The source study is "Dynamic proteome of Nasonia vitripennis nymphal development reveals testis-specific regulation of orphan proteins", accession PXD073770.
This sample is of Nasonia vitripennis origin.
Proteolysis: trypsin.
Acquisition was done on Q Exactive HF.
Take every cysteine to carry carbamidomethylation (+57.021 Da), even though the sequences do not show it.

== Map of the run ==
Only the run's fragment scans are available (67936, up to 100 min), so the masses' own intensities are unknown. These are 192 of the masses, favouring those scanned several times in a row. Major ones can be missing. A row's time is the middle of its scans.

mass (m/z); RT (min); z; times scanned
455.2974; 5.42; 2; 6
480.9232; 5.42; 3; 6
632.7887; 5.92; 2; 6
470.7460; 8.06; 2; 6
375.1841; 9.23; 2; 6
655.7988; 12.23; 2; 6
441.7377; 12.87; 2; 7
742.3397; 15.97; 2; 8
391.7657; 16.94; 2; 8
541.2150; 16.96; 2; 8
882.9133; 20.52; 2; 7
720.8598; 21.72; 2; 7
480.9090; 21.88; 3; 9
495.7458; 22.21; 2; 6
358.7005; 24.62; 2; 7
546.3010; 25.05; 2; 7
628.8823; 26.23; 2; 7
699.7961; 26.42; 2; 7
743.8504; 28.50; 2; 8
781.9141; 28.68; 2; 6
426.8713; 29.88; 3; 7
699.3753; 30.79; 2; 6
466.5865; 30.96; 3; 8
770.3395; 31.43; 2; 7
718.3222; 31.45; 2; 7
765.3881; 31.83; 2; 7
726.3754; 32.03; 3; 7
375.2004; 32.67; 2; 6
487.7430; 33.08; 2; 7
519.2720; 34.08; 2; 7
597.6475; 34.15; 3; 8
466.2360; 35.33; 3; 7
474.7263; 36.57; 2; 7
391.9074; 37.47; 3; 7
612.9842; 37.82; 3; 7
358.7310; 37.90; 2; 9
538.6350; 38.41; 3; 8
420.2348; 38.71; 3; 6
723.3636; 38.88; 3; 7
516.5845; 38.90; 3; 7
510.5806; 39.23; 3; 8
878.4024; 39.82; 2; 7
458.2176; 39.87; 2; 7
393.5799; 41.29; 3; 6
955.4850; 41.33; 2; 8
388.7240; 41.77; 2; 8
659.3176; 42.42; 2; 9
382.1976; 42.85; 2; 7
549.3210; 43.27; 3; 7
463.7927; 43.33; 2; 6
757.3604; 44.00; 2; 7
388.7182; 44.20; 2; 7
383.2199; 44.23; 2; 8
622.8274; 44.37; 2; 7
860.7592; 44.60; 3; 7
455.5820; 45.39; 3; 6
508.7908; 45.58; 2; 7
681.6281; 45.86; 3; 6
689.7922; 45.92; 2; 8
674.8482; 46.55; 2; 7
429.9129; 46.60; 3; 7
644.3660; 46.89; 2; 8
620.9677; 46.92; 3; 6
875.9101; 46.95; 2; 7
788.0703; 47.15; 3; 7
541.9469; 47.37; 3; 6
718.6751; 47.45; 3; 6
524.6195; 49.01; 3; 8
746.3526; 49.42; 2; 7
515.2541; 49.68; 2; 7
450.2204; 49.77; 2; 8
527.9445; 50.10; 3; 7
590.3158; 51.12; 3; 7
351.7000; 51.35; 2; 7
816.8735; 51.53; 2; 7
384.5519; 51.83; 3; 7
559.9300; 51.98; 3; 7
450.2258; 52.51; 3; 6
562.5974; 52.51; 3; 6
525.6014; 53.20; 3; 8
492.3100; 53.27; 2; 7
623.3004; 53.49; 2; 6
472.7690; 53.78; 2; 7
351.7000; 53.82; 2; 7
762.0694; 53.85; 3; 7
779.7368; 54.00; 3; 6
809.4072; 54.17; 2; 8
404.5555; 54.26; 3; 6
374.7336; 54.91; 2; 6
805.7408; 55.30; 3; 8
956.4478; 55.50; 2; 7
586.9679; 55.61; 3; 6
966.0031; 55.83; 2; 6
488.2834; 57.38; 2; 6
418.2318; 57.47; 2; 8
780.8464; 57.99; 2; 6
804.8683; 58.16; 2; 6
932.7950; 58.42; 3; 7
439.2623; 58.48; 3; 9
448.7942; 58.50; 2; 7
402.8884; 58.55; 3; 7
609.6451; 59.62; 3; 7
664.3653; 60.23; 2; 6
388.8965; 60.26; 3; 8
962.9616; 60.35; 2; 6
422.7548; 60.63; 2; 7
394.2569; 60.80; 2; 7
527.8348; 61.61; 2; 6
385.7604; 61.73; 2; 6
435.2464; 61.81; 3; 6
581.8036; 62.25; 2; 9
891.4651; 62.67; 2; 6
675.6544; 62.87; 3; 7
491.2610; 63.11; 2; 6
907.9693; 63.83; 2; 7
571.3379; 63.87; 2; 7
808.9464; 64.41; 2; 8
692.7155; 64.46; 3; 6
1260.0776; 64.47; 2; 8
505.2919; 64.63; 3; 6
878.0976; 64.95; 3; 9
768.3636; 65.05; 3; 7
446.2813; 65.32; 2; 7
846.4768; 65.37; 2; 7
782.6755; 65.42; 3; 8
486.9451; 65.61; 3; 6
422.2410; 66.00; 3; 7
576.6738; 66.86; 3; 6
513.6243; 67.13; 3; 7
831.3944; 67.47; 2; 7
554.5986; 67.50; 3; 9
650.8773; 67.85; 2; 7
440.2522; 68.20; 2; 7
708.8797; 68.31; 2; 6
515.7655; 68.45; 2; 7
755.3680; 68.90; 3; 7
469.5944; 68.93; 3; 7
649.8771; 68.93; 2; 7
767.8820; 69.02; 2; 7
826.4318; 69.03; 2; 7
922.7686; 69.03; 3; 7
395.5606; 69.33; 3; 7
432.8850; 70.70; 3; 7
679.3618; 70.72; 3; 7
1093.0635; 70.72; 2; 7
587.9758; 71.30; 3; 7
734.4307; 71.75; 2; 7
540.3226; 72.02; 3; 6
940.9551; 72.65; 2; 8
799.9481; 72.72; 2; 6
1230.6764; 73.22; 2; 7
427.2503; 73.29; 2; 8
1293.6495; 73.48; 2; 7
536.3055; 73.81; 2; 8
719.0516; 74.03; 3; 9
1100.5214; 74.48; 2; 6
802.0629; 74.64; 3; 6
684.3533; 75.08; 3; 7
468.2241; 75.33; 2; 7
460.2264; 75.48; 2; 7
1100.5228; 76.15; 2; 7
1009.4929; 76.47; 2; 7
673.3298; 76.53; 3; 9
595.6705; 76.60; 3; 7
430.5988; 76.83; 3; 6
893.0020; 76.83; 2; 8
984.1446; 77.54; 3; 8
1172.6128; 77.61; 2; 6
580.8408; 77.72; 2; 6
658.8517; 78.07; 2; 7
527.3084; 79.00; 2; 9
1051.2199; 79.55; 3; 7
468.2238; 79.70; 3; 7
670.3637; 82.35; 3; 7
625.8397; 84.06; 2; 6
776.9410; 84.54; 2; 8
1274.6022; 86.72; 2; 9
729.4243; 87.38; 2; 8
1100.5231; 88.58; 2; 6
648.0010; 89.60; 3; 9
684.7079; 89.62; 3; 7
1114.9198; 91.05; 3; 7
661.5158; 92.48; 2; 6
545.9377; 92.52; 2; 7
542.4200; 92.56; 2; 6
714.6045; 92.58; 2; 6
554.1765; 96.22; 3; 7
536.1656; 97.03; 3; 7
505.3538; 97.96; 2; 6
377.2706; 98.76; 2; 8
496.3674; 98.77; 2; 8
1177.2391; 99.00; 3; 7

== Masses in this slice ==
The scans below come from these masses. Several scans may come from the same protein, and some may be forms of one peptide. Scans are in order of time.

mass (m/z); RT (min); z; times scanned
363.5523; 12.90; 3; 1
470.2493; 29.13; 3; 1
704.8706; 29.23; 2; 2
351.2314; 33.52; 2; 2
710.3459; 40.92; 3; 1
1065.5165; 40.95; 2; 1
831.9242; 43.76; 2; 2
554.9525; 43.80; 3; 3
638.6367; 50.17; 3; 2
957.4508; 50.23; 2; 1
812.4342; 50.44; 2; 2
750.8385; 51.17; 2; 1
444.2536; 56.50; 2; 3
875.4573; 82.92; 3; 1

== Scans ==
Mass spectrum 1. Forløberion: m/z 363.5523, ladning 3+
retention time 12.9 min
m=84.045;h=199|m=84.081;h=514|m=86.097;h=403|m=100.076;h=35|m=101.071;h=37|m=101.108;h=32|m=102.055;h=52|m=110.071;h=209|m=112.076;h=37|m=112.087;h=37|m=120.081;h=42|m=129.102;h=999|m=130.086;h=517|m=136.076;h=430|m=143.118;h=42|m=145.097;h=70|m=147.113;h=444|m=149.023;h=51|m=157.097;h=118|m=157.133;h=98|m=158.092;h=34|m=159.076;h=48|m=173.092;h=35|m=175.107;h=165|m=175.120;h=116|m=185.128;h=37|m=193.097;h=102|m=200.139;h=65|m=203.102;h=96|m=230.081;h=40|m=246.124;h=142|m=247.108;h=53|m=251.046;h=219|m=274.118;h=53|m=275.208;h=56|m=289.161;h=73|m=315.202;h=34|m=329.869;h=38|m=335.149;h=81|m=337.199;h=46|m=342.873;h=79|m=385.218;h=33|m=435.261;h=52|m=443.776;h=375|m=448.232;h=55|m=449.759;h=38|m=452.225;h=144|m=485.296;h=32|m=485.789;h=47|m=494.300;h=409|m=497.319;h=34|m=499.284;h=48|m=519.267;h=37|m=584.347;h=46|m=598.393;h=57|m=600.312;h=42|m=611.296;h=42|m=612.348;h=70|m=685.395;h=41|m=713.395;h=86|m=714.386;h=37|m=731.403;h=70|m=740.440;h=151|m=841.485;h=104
Putative peptide: TTLRDNLKK (0.99)
Annotation: imm K-17 (84.081), imm L/I (86.097), imm K (101.108), imm R-17 (112.087), y1-18 (129.102), y1-17 (130.086), y1 (147.113), a2 (175.107), b2 (203.102), y2 (275.208), y8^3+ (329.869), int. LRD (385.218), y7-17^2+ (435.261), y7^2+ (443.776), y8-18^2+ (485.296), y8-17^2+ (485.789), y8^2+ (494.300)

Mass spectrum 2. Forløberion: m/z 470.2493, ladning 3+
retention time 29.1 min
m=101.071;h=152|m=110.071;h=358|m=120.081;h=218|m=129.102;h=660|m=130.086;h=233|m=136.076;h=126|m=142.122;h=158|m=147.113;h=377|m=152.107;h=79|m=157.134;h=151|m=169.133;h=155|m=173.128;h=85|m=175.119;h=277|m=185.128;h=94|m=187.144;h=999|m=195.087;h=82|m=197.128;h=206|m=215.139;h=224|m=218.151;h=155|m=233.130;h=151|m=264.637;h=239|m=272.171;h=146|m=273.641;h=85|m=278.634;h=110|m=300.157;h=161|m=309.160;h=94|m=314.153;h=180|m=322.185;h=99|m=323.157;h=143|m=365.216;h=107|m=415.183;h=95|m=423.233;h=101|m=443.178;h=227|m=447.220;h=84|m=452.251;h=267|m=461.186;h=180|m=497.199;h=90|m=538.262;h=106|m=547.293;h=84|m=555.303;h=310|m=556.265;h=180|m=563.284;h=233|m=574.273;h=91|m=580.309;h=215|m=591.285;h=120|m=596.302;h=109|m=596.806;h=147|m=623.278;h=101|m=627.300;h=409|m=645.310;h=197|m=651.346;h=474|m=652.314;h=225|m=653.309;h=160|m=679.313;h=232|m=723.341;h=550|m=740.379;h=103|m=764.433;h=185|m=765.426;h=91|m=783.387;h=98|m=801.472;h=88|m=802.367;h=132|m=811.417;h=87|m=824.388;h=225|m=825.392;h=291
Putative peptide: EGHHIALAQSFAK (0.99)
Annotation: imm Q (101.071), imm H (110.071), imm F (120.081), y1-18 (129.102), y1-17 (130.086), y1 (147.113), y2 (218.151), b5-18^2+ (278.634), b6-18^2+ (314.153), int. HIA (322.185), b6^2+ (323.157), y3 (365.216), b4-18 (443.178), y4 (452.251), b4 (461.186), b5-18 (556.265), y5-17 (563.284), b5 (574.273), y5 (580.309), b11^2+ (596.302), b11^2+ iso1 (596.806), b6-18 (627.300), b6 (645.310), y6 (651.346), b7-18 (740.379), y7 (764.433), b8-18 (811.417)

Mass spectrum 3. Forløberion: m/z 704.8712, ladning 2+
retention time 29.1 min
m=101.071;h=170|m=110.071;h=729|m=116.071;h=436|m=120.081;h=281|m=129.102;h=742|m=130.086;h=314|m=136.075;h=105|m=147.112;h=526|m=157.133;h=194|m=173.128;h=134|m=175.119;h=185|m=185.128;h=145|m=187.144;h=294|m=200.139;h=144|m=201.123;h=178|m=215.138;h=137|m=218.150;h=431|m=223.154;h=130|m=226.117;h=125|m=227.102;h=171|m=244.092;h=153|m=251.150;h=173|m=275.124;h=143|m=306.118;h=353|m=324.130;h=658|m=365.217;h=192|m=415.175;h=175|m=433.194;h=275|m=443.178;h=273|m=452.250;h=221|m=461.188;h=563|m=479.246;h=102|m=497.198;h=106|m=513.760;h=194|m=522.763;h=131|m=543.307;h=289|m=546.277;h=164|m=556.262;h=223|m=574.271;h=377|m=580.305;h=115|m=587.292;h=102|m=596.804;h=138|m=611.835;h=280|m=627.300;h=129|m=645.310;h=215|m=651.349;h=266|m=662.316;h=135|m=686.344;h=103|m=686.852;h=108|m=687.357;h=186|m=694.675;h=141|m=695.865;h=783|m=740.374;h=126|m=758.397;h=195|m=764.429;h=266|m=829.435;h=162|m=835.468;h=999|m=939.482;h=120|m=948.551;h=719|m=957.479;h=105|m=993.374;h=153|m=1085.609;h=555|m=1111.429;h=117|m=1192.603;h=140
The same neutral mass as scan 2, in a different charge state and at about the same time. Shared peaks include scan 2's b6, y1, y2, y3, y4, y5, y6 and y7.
Putative peptide: EGHHIALAQSFAK (0.99)
Annotation: imm Q (101.071), imm H (110.071), imm F (120.081), y1-18 (129.102), y1-17 (130.086), y1 (147.112), int. IA-28 (157.133), int. IA (185.128), y2-18 (200.139), y2-17 (201.123), y2 (218.150), int. HI-28 (223.154), int. HI (251.150), int. HH (275.124), b3-18 (306.118), b3 (324.130), y3 (365.217), a4 (433.194), b4-18 (443.178), y4 (452.250), b4 (461.188), b9^2+ (479.246), b10-18^2+ (513.760), b10^2+ (522.763), y10^2+ (543.307), a5 (546.277), b5-18 (556.262), b5 (574.271), y5 (580.305), b11-18^2+ (587.292), y11^2+ (611.835), b6-18 (627.300), b6 (645.310), y6 (651.349), p-18^2+ (695.865), b7 (758.397), y7 (764.429), b8 (829.435), y8 (835.468), b9-18 (939.482), y9 (948.551), b9 (957.479), y10 (1085.609)

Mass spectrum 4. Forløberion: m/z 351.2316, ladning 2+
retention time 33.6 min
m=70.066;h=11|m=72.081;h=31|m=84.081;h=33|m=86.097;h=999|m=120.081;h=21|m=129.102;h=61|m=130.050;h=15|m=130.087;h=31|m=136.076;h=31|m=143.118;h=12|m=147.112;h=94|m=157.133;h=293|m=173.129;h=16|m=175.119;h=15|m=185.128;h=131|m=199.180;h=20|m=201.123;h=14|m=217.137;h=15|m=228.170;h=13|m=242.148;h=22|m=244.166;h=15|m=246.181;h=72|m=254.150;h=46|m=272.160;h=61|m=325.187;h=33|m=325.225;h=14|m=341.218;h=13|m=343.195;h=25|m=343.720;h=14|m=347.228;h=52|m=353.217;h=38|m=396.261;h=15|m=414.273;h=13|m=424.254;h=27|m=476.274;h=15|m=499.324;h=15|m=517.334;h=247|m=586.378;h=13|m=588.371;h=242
Putative peptide: LAGLTVK (0.99)
Annotation: imm V (72.081), imm K-17 (84.081), imm L/I (86.097), y1-18 (129.102), y1-17 (130.087), y1 (147.112), a2 (157.133), int. TV-28 (173.129), b2 (185.128), int. TV (201.123), y2-18 (228.170), b3 (242.148), y2 (246.181), int. GLT-18 (254.150), int. GLT (272.160), int. AGLT (343.195), y3 (347.228), y5-18 (499.324), y5 (517.334), y6 (588.371)

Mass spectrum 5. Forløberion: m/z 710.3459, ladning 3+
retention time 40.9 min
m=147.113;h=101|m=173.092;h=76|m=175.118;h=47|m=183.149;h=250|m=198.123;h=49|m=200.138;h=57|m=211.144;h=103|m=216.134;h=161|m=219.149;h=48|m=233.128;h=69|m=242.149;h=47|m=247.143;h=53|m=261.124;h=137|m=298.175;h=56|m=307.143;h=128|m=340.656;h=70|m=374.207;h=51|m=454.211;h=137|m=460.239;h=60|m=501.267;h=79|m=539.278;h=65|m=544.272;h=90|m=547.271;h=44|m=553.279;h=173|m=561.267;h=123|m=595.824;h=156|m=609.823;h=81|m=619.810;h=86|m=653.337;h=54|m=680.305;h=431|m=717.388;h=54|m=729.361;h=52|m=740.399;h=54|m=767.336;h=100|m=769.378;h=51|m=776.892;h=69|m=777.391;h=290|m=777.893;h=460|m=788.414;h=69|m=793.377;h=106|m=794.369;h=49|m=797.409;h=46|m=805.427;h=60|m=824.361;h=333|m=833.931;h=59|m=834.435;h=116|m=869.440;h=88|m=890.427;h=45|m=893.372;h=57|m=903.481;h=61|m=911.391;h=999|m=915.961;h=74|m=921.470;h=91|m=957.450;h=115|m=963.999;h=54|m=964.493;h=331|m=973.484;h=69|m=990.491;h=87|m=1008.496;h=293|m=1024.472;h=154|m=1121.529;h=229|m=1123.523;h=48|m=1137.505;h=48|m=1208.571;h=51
Putative peptide: SKGLDKEYSPISGSPEFCK (0.99)
Annotation: y1 (147.113), int. PI-28 (183.149), b2-18 (198.123), int. PI (211.144), b2 (216.134), int. SPI (298.175), y2 (307.143), y5^2+ (340.656), y3 (454.211), b5 (501.267), int. PISGSP (539.278), b10-18^2+ (544.272), b10^2+ (553.279), y10^2+ (561.267), b11^2+ (609.823), b12^2+ (653.337), y5 (680.305), b7-18 (740.399), y6 (767.336), y7 (824.361), y8-18 (893.372), y8 (911.391), b8 (921.470), y17^2+ (957.450), b9-18 (990.491), b9 (1008.496), y9 (1024.472), y10 (1121.529), y11 (1208.571)

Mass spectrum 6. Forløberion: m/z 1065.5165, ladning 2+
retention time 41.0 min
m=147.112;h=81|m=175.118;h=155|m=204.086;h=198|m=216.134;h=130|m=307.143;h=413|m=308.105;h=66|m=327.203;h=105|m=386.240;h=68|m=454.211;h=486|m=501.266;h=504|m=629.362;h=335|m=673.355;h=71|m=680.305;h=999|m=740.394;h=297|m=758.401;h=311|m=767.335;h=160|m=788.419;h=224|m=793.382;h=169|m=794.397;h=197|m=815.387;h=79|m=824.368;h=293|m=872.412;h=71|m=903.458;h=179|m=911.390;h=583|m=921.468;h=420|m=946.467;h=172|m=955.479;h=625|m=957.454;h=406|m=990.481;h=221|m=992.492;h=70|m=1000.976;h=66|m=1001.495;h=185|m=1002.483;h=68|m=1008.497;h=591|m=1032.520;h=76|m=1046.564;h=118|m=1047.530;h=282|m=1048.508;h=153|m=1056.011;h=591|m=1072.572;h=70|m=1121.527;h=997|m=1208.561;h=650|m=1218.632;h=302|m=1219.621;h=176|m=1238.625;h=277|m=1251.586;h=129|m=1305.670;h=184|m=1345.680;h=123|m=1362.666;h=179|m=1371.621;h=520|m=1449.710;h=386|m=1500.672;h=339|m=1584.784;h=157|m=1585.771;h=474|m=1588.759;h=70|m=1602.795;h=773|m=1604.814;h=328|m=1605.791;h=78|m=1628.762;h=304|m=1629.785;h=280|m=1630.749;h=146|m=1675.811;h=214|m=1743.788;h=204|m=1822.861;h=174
Putative peptide: SKGLDKEYSPISGSPEFCK selected as M+1 (0.99)
Annotation: y1 (147.112), b2 (216.134), y2 (307.143), int. FC (308.105), b4 (386.240), y3 (454.211), b5 (501.266), b6 (629.362), y5 (680.305), b7-18 (740.394), b7 (758.401), y6 (767.335), y7 (824.368), b8-18 (903.458), y8 (911.390), b8 (921.468), y17^2+ (957.454), b9-18 (990.481), b9 (1008.497), p-18^2+ (1056.011), y10 (1121.527), y11 (1208.561), b11 (1218.632), b12 (1305.670), y12 (1371.621), b14 (1449.710), y13 (1500.672), y14 (1628.762), b16 (1675.811), y15 (1743.788), b17 (1822.861)

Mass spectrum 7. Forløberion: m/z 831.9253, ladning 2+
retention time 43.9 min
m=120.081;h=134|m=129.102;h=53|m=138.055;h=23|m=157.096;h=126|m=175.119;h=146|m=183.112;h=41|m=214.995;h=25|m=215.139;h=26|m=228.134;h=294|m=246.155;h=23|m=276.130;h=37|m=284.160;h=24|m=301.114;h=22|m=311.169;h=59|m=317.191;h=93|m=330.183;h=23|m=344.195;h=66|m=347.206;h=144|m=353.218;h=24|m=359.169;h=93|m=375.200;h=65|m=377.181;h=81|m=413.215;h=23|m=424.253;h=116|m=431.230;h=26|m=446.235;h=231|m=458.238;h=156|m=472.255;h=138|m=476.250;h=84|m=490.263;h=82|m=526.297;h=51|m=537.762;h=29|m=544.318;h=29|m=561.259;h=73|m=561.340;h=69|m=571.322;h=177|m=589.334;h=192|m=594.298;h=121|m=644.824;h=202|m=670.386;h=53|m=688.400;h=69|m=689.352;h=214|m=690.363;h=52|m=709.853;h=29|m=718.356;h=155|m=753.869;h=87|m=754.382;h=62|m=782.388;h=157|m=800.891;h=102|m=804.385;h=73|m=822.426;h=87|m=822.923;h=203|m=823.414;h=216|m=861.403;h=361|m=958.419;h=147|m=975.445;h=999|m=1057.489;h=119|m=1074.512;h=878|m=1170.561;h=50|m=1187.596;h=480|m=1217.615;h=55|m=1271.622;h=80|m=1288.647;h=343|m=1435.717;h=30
Putative peptide: VGAFTLVNGDKDEAAR (0.99)
Annotation: imm F (120.081), a2 (129.102), b2 (157.096), y1 (175.119), int. TL (215.139), b3 (228.134), y2 (246.155), y3 (317.191), a4 (347.206), b4 (375.200), int. GAFT (377.181), y4 (446.235), b5-18 (458.238), b5 (476.250), y10^2+ (537.762), y5 (561.259), a6 (561.340), b6-18 (571.322), b6 (589.334), y11^2+ (594.298), y12^2+ (644.824), b7-18 (670.386), b7 (688.400), y6 (689.352), y13-17^2+ (709.853), y13^2+ (718.356), y14^2+ (753.869), y15^2+ (782.388), y7 (804.385), p-18^2+ (822.923), p-17^2+ (823.414), y8 (861.403), y9-17 (958.419), y9 (975.445), y10-17 (1057.489), y10 (1074.512), y11-17 (1170.561), y11 (1187.596), b12 (1217.615), y12-17 (1271.622), y12 (1288.647), y13 (1435.717)

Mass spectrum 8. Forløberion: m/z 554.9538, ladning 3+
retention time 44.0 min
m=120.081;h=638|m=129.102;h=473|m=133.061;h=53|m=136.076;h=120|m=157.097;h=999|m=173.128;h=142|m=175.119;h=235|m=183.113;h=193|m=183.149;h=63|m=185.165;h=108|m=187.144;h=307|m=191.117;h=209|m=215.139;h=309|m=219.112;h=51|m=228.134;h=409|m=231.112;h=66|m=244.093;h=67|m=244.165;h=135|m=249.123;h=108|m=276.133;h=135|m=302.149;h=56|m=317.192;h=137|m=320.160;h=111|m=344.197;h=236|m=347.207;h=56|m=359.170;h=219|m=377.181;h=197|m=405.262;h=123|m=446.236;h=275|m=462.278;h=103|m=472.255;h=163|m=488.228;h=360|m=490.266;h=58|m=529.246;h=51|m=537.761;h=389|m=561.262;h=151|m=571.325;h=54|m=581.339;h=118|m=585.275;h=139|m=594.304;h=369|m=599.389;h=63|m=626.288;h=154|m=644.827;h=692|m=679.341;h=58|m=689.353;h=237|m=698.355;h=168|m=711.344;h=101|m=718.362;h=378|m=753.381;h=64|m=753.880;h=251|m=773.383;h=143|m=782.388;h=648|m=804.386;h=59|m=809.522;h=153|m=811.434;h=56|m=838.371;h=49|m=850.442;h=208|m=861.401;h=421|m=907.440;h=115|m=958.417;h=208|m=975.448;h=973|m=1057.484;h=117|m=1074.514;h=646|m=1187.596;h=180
The same neutral mass as scan 7, in a different charge state and at about the same time. The peaks in common include scan 7's y10, y10^2+, y11, y11^2+, y12^2+, y13^2+, y14^2+ and y15^2+.
Putative peptide: VGAFTLVNGDKDEAAR (0.99)
Annotation: imm F (120.081), a2 (129.102), b2 (157.097), y1 (175.119), int. TL-28 (187.144), int. AF-28 (191.117), int. TL (215.139), int. AF (219.112), b3 (228.134), int. FT-18 (231.112), int. FT (249.123), int. GAF (276.133), int. AFT-18 (302.149), y3 (317.192), int. AFT (320.160), int. GAFT (377.181), y4 (446.236), y9^2+ (488.228), y10-17^2+ (529.246), y10^2+ (537.761), y5 (561.262), b6-18 (571.325), y11^2+ (594.304), y12^2+ (644.827), y6 (689.353), y13^2+ (718.362), y14^2+ (753.880), y15-18^2+ (773.383), y15^2+ (782.388), y7 (804.386), y8 (861.401), y9-17 (958.417), y9 (975.448), y10-17 (1057.484), y10 (1074.514), y11 (1187.596)

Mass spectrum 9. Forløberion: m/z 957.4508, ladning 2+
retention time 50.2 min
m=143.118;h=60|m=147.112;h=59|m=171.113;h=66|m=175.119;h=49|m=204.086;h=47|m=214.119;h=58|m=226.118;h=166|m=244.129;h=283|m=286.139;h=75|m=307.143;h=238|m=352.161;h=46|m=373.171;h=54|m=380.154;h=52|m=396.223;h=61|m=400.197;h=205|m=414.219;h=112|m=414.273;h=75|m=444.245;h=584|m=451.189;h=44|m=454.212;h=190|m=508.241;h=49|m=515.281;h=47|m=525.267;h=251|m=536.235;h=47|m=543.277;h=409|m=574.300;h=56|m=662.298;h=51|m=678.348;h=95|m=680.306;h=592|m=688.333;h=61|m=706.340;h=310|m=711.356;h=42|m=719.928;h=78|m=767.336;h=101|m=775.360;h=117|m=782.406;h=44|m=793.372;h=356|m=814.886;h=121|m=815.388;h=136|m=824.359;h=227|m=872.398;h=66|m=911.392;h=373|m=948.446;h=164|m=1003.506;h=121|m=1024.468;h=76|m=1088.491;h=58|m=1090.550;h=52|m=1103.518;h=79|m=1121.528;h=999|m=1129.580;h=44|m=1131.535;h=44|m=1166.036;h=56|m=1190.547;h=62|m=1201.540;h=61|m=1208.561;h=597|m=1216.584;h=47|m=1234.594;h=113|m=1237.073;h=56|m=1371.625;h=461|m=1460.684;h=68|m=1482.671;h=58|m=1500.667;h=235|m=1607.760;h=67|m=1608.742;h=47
Compared with scan 5, this peptide measures about 215.13 Da lighter. The peaks in common include scan 5's y3, y5, y6, y7, y8, y9, y10 and y11. Moved by the same mass: scan 5's b5 to 286.139 (b3 here), b8 to 706.340 (b6 here), b9 to 793.372 (b7 here).
Putative peptide: GLDKEYSPISGSPEFCK (0.99)
Annotation: a2 (143.118), y1 (147.112), b2 (171.113), int. DK (244.129), b3 (286.139), y2 (307.143), int. DKE (373.171), b4-18 (396.223), y3 (454.212), int. KEYS (508.241), a5 (515.281), b5-18 (525.267), int. DKEY (536.235), b5 (543.277), y5-18 (662.298), a6 (678.348), y5 (680.306), b6-18 (688.333), b6 (706.340), y6 (767.336), b7-18 (775.360), b7 (793.372), y14^2+ (814.886), y14^2+ iso1 (815.388), y7 (824.359), y15^2+ (872.398), y8 (911.392), p-18^2+ (948.446), b9 (1003.506), y9 (1024.468), b10 (1090.550), y10-18 (1103.518), y10 (1121.528), y11-18 (1190.547), y11 (1208.561), b12-18 (1216.584), b12 (1234.594), y12 (1371.625), b14 (1460.684), y13 (1500.667), b15 (1607.760)

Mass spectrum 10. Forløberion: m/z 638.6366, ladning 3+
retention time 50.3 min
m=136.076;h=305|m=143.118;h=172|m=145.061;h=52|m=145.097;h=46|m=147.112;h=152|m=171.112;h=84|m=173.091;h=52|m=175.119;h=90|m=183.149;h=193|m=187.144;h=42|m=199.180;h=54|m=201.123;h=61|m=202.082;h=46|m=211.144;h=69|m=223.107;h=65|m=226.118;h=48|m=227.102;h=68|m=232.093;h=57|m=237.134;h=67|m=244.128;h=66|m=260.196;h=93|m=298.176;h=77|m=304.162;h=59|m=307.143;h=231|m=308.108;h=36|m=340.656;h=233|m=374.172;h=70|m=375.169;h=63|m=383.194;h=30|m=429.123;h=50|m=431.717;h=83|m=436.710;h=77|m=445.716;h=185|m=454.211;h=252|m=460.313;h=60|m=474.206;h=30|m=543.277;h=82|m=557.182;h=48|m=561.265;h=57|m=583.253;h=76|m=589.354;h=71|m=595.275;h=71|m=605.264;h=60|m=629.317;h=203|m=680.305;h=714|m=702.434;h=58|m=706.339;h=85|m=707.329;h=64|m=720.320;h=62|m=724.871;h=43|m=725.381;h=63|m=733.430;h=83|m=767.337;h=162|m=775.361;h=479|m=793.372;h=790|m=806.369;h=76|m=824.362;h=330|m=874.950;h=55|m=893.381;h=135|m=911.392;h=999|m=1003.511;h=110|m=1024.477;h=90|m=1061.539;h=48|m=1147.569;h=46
The same neutral mass as scan 9, in a different charge state and at about the same time. The peaks in common include that scan's y1, y2, y3, y5, y6, y7, y8 and y9.
Putative peptide: GLDKEYSPISGSPEFCK (0.99)
Annotation: imm Y (136.076), a2 (143.118), int. SG (145.061), y1 (147.112), b2 (171.112), int. PI-28 (183.149), int. IS (201.123), int. PI (211.144), int. PE (227.102), int. SGS (232.093), int. DK (244.128), int. SPI (298.176), y2 (307.143), int. FC (308.108), y5^2+ (340.656), int. PEF (374.172), y6-18^2+ (375.169), b8-18^2+ (436.710), b8^2+ (445.716), y3 (454.211), b5 (543.277), y10^2+ (561.265), y4 (583.253), y5 (680.305), b6 (706.339), y6 (767.337), b7-18 (775.361), b7 (793.372), y14-17^2+ (806.369), y7 (824.362), y8-18 (893.381), y8 (911.392), b9 (1003.511), y9 (1024.477), b11 (1147.569)

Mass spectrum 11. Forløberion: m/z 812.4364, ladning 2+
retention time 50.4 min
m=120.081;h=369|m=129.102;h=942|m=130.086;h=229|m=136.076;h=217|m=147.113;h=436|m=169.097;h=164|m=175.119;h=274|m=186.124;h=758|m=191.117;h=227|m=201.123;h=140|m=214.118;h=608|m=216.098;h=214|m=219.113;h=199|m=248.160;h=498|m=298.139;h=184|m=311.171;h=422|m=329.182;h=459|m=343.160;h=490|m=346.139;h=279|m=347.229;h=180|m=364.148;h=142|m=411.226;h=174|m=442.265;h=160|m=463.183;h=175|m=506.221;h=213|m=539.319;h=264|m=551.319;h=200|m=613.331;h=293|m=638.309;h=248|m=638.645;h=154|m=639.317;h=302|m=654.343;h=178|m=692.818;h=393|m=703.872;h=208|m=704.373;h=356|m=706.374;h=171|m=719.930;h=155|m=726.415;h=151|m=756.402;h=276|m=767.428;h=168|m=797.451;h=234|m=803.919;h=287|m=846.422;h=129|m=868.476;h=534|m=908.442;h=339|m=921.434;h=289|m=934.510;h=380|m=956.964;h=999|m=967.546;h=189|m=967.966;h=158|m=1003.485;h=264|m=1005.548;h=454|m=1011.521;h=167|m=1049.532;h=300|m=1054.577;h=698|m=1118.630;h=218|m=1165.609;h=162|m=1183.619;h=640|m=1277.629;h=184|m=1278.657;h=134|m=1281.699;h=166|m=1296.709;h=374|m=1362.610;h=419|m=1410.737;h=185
Putative peptide: NVEYLAHAIHEVTK (0.90)
Annotation: y1-18 (129.102), y1-17 (130.086), imm Y (136.076), y1 (147.113), a2 (186.124), b2 (214.118), y2 (248.160), b3 (343.160), y3 (347.229), b4 (506.221), y5 (613.331), b11^2+ (639.317), y6 (726.415), y7 (797.451), p-17^2+ (803.919), y8 (934.510), y9 (1005.548), b9 (1011.521), y10 (1118.630), b11 (1277.629), y11 (1281.699), y12 (1410.737)

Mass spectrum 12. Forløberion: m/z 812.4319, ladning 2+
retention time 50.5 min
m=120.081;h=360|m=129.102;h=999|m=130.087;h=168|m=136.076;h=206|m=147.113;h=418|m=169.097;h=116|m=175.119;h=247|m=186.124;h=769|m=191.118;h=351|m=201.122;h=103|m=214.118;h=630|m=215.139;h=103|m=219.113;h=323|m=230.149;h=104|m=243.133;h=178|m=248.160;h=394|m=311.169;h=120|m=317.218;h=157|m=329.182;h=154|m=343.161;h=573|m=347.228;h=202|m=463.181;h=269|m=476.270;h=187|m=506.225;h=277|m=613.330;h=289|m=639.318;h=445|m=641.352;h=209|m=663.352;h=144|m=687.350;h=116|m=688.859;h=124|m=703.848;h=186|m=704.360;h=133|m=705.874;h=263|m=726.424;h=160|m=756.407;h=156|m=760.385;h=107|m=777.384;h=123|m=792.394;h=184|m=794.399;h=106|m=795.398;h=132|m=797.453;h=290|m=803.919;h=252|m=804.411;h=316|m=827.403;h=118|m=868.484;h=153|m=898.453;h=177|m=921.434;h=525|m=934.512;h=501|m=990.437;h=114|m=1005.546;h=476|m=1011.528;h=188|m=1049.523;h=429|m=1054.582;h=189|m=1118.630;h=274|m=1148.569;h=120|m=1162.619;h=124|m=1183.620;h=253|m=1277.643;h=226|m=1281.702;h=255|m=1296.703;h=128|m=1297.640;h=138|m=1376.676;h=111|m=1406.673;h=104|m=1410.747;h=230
Same precursor as scan 11 and at about the same time. Recurring here: that scan's y5, y6, y7, y8, y9, y10, y11 and y12.
Putative peptide: NVEYLAHAIHEVTK (0.99)
Annotation: y1-18 (129.102), y1-17 (130.087), imm Y (136.076), y1 (147.113), a2 (186.124), int. VT (201.122), b2 (214.118), y2-18 (230.149), y2 (248.160), b3 (343.161), y3 (347.228), y4 (476.270), b4 (506.225), y5 (613.330), b11^2+ (639.318), y11^2+ (641.352), b12^2+ (688.859), y12^2+ (705.874), y6 (726.424), y7 (797.453), p-17^2+ (803.919), b7 (827.403), b8 (898.453), y8 (934.512), y9 (1005.546), b9 (1011.528), y10 (1118.630), b10 (1148.569), b11 (1277.643), y11 (1281.702), b12 (1376.676), y12 (1410.747)

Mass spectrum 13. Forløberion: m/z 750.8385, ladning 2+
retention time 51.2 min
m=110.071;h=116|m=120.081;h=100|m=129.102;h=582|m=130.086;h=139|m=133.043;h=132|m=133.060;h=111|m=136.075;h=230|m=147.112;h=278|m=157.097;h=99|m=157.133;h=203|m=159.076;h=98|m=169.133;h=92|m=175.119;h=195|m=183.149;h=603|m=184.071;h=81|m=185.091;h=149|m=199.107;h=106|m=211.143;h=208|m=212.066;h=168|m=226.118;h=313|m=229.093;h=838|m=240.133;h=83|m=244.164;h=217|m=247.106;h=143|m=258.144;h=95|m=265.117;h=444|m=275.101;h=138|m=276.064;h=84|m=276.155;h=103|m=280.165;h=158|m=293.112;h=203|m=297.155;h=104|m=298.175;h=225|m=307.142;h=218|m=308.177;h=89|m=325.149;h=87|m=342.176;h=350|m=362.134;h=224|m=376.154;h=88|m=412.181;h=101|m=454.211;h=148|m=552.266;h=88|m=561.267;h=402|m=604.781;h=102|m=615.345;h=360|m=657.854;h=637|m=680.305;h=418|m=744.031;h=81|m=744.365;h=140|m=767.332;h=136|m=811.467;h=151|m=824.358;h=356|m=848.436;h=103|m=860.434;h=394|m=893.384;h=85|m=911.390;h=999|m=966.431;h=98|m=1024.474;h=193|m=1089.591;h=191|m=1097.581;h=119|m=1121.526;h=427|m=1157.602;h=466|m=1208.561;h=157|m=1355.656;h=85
Compared with scan 9, the neutral mass is about 413.22 Da lighter. The peaks in common include that scan's y3, y5, y6, y7, y8, y9, y10 and y11. Shifted by that mass: scan 9's b6 to 293.112 (b2 here).
Putative peptide: EYSPISGSPEFCK (0.99)
Annotation: imm F (120.081), y1-18 (129.102), y1-17 (130.086), imm C(cam) (133.043), imm Y (136.075), y1 (147.112), int. ISG-18 (240.133), int. ISG (258.144), a2 (265.117), b2-18 (275.101), int. SPI-18 (280.165), b2 (293.112), int. SPI (298.175), y2 (307.142), b3-18 (362.134), y3 (454.211), y10-18^2+ (552.266), y10^2+ (561.267), y11^2+ (604.781), y5 (680.305), y6 (767.332), y7 (824.358), y8-18 (893.384), y8 (911.390), y9 (1024.474), y10 (1121.526), y11 (1208.561)

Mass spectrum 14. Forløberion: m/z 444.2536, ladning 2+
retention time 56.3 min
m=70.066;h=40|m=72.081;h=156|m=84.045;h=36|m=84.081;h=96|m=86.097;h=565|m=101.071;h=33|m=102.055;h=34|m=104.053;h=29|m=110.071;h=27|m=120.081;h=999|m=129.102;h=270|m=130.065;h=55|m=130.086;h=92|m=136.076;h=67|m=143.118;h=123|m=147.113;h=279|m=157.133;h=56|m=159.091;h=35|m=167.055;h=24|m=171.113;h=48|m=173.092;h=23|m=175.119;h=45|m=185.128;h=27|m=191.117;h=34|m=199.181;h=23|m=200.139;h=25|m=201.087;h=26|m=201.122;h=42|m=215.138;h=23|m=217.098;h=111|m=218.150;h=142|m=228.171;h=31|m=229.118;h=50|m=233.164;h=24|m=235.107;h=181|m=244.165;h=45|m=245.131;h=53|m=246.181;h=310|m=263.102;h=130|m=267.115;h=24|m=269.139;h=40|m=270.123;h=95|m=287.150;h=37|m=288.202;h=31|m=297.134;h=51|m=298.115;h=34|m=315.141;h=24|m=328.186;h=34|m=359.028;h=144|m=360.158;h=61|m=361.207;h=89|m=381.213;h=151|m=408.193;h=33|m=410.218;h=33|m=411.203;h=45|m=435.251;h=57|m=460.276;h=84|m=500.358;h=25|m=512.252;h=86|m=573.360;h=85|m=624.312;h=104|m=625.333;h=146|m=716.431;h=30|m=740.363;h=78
Putative peptide: QWLVDVK (0.99)
Annotation: imm V (72.081), imm Q-17 (84.045), imm K-17 (84.081), imm L/I (86.097), a1 (101.071), y1-18 (129.102), y1-17 (130.086), y1 (147.113), imm W (159.091), y2-18 (228.171), y2 (246.181), a2 (287.150), b2-18 (297.134), b2-17 (298.115), b2 (315.141), int. LVD (328.186), y3 (361.207), b3-18 (410.218), b3-17 (411.203), p-18^2+ (435.251), y4 (460.276), y5 (573.360), b5-18 (624.312)

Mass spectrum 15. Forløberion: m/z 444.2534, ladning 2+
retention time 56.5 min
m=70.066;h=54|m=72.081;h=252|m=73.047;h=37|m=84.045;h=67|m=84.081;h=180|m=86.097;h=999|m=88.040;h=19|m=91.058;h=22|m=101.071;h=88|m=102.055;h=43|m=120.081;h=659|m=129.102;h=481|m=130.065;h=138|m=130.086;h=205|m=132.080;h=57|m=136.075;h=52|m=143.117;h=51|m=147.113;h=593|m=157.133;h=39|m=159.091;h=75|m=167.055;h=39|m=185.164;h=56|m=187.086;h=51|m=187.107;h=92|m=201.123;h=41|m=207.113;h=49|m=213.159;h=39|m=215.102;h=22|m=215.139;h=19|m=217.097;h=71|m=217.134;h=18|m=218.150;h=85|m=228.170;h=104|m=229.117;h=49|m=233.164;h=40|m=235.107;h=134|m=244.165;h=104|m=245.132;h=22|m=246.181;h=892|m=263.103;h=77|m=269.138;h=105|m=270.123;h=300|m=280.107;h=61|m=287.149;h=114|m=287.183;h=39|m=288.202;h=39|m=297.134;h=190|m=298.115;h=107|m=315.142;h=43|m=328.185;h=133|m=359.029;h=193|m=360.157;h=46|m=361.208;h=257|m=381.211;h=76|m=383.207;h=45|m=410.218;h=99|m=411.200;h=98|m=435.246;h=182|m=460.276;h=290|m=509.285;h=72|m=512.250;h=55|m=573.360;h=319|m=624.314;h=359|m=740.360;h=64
Same precursor as scan 14 and at about the same time. Shared peaks include that scan's b2, y1, y2, y3, y4 and y5.
Putative peptide: QWLVDVK (0.99)
Annotation: imm V (72.081), imm Q-17 (84.045), imm K-17 (84.081), imm L/I (86.097), imm D (88.040), a1 (101.071), y1-18 (129.102), y1-17 (130.086), y1 (147.113), imm W (159.091), int. LV-28 (185.164), int. VD-28 (187.107), int. LV (213.159), int. VD (215.102), y2-18 (228.170), y2 (246.181), a2 (287.149), y5^2+ (287.183), b2-18 (297.134), b2-17 (298.115), b2 (315.142), int. LVD (328.185), y3 (361.208), b3-18 (410.218), b3-17 (411.200), p-18^2+ (435.246), y4 (460.276), b4-18 (509.285), y5 (573.360), b5-18 (624.314)

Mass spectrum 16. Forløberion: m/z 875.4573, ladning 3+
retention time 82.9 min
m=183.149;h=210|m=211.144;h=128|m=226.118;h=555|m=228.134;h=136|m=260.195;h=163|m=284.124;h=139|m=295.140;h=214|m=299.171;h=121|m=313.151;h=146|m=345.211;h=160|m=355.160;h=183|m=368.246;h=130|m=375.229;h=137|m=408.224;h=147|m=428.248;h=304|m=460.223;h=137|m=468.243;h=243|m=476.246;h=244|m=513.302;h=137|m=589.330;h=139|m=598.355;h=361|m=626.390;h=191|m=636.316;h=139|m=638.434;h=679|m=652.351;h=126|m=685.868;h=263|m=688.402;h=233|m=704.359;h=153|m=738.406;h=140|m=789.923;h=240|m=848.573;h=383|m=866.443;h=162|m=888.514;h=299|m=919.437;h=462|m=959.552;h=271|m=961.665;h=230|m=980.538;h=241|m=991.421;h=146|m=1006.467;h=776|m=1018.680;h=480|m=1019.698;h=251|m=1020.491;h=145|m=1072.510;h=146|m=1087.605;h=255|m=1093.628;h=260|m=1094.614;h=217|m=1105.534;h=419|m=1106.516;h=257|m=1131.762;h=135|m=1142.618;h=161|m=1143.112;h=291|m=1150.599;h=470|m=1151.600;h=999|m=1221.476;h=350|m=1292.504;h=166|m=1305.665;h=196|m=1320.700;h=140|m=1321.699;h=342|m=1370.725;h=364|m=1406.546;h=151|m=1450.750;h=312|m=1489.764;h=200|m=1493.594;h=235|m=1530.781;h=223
Putative peptide: RILAAIPLLGISNADDDGDDISVDR (0.99)
Annotation: b7^2+ (368.246), y4 (476.246), y5 (589.330), b6 (638.434), y6 (704.359), b8 (848.573), b9 (961.665), y9 (991.421), b10 (1018.680), b11 (1131.762), y11 (1221.476), y12 (1292.504), y13 (1406.546), y14 (1493.594)
Probable second peptide in the scan: GLKEGLPDLSSYLDKL, 2+, precursor 874.48. Ions: y2 (260.195), b4 (428.248), b6 (598.355), y6 (738.406), y10 (1150.599), y12 (1320.700)

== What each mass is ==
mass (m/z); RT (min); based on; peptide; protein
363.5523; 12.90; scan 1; TTLRDNLKK; Aspartate aminotransferase (A0A7M7QNV9)
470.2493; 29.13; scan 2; EGHHIALAQSFAK; Aspartate aminotransferase (A0A7M7QNV9)
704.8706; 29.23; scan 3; EGHHIALAQSFAK; Aspartate aminotransferase (A0A7M7QNV9)
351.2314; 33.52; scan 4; LAGLTVK; Aspartate aminotransferase (A0A7M7QNV9)
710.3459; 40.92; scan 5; SKGLDKEYSPISGSPEFCK; Aspartate aminotransferase (A0A7M7QNV9)
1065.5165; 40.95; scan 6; SKGLDKEYSPISGSPEFCK selected as M+1; Aspartate aminotransferase (A0A7M7QNV9)
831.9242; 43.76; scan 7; VGAFTLVNGDKDEAAR; Aspartate aminotransferase (A0A7M7QNV9)
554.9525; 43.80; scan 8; VGAFTLVNGDKDEAAR; Aspartate aminotransferase (A0A7M7QNV9)
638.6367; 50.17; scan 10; GLDKEYSPISGSPEFCK; Aspartate aminotransferase (A0A7M7QNV9)
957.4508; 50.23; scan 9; GLDKEYSPISGSPEFCK; Aspartate aminotransferase (A0A7M7QNV9)
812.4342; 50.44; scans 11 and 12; NVEYLAHAIHEVTK; Aspartate aminotransferase (A0A7M7QNV9)
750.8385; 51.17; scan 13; EYSPISGSPEFCK; Aspartate aminotransferase (A0A7M7QNV9)
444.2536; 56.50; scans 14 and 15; QWLVDVK; Aspartate aminotransferase (A0A7M7QNV9)
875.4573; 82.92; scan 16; RILAAIPLLGISNADDDGDDISVDR; Uncharacterized protein (A0A7M7QVG1)

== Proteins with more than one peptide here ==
- Scans 1, 2, 3, 4, 5, 6, 7, 8, 9, 10, 11, 12, 13, 14 and 15: 9 peptides of Aspartate aminotransferase (A0A7M7QNV9). These scans cover residues 183-201, 265-271, 361-373, 382-397, 433-439, 450-458 and 511-524 of its 524 residues.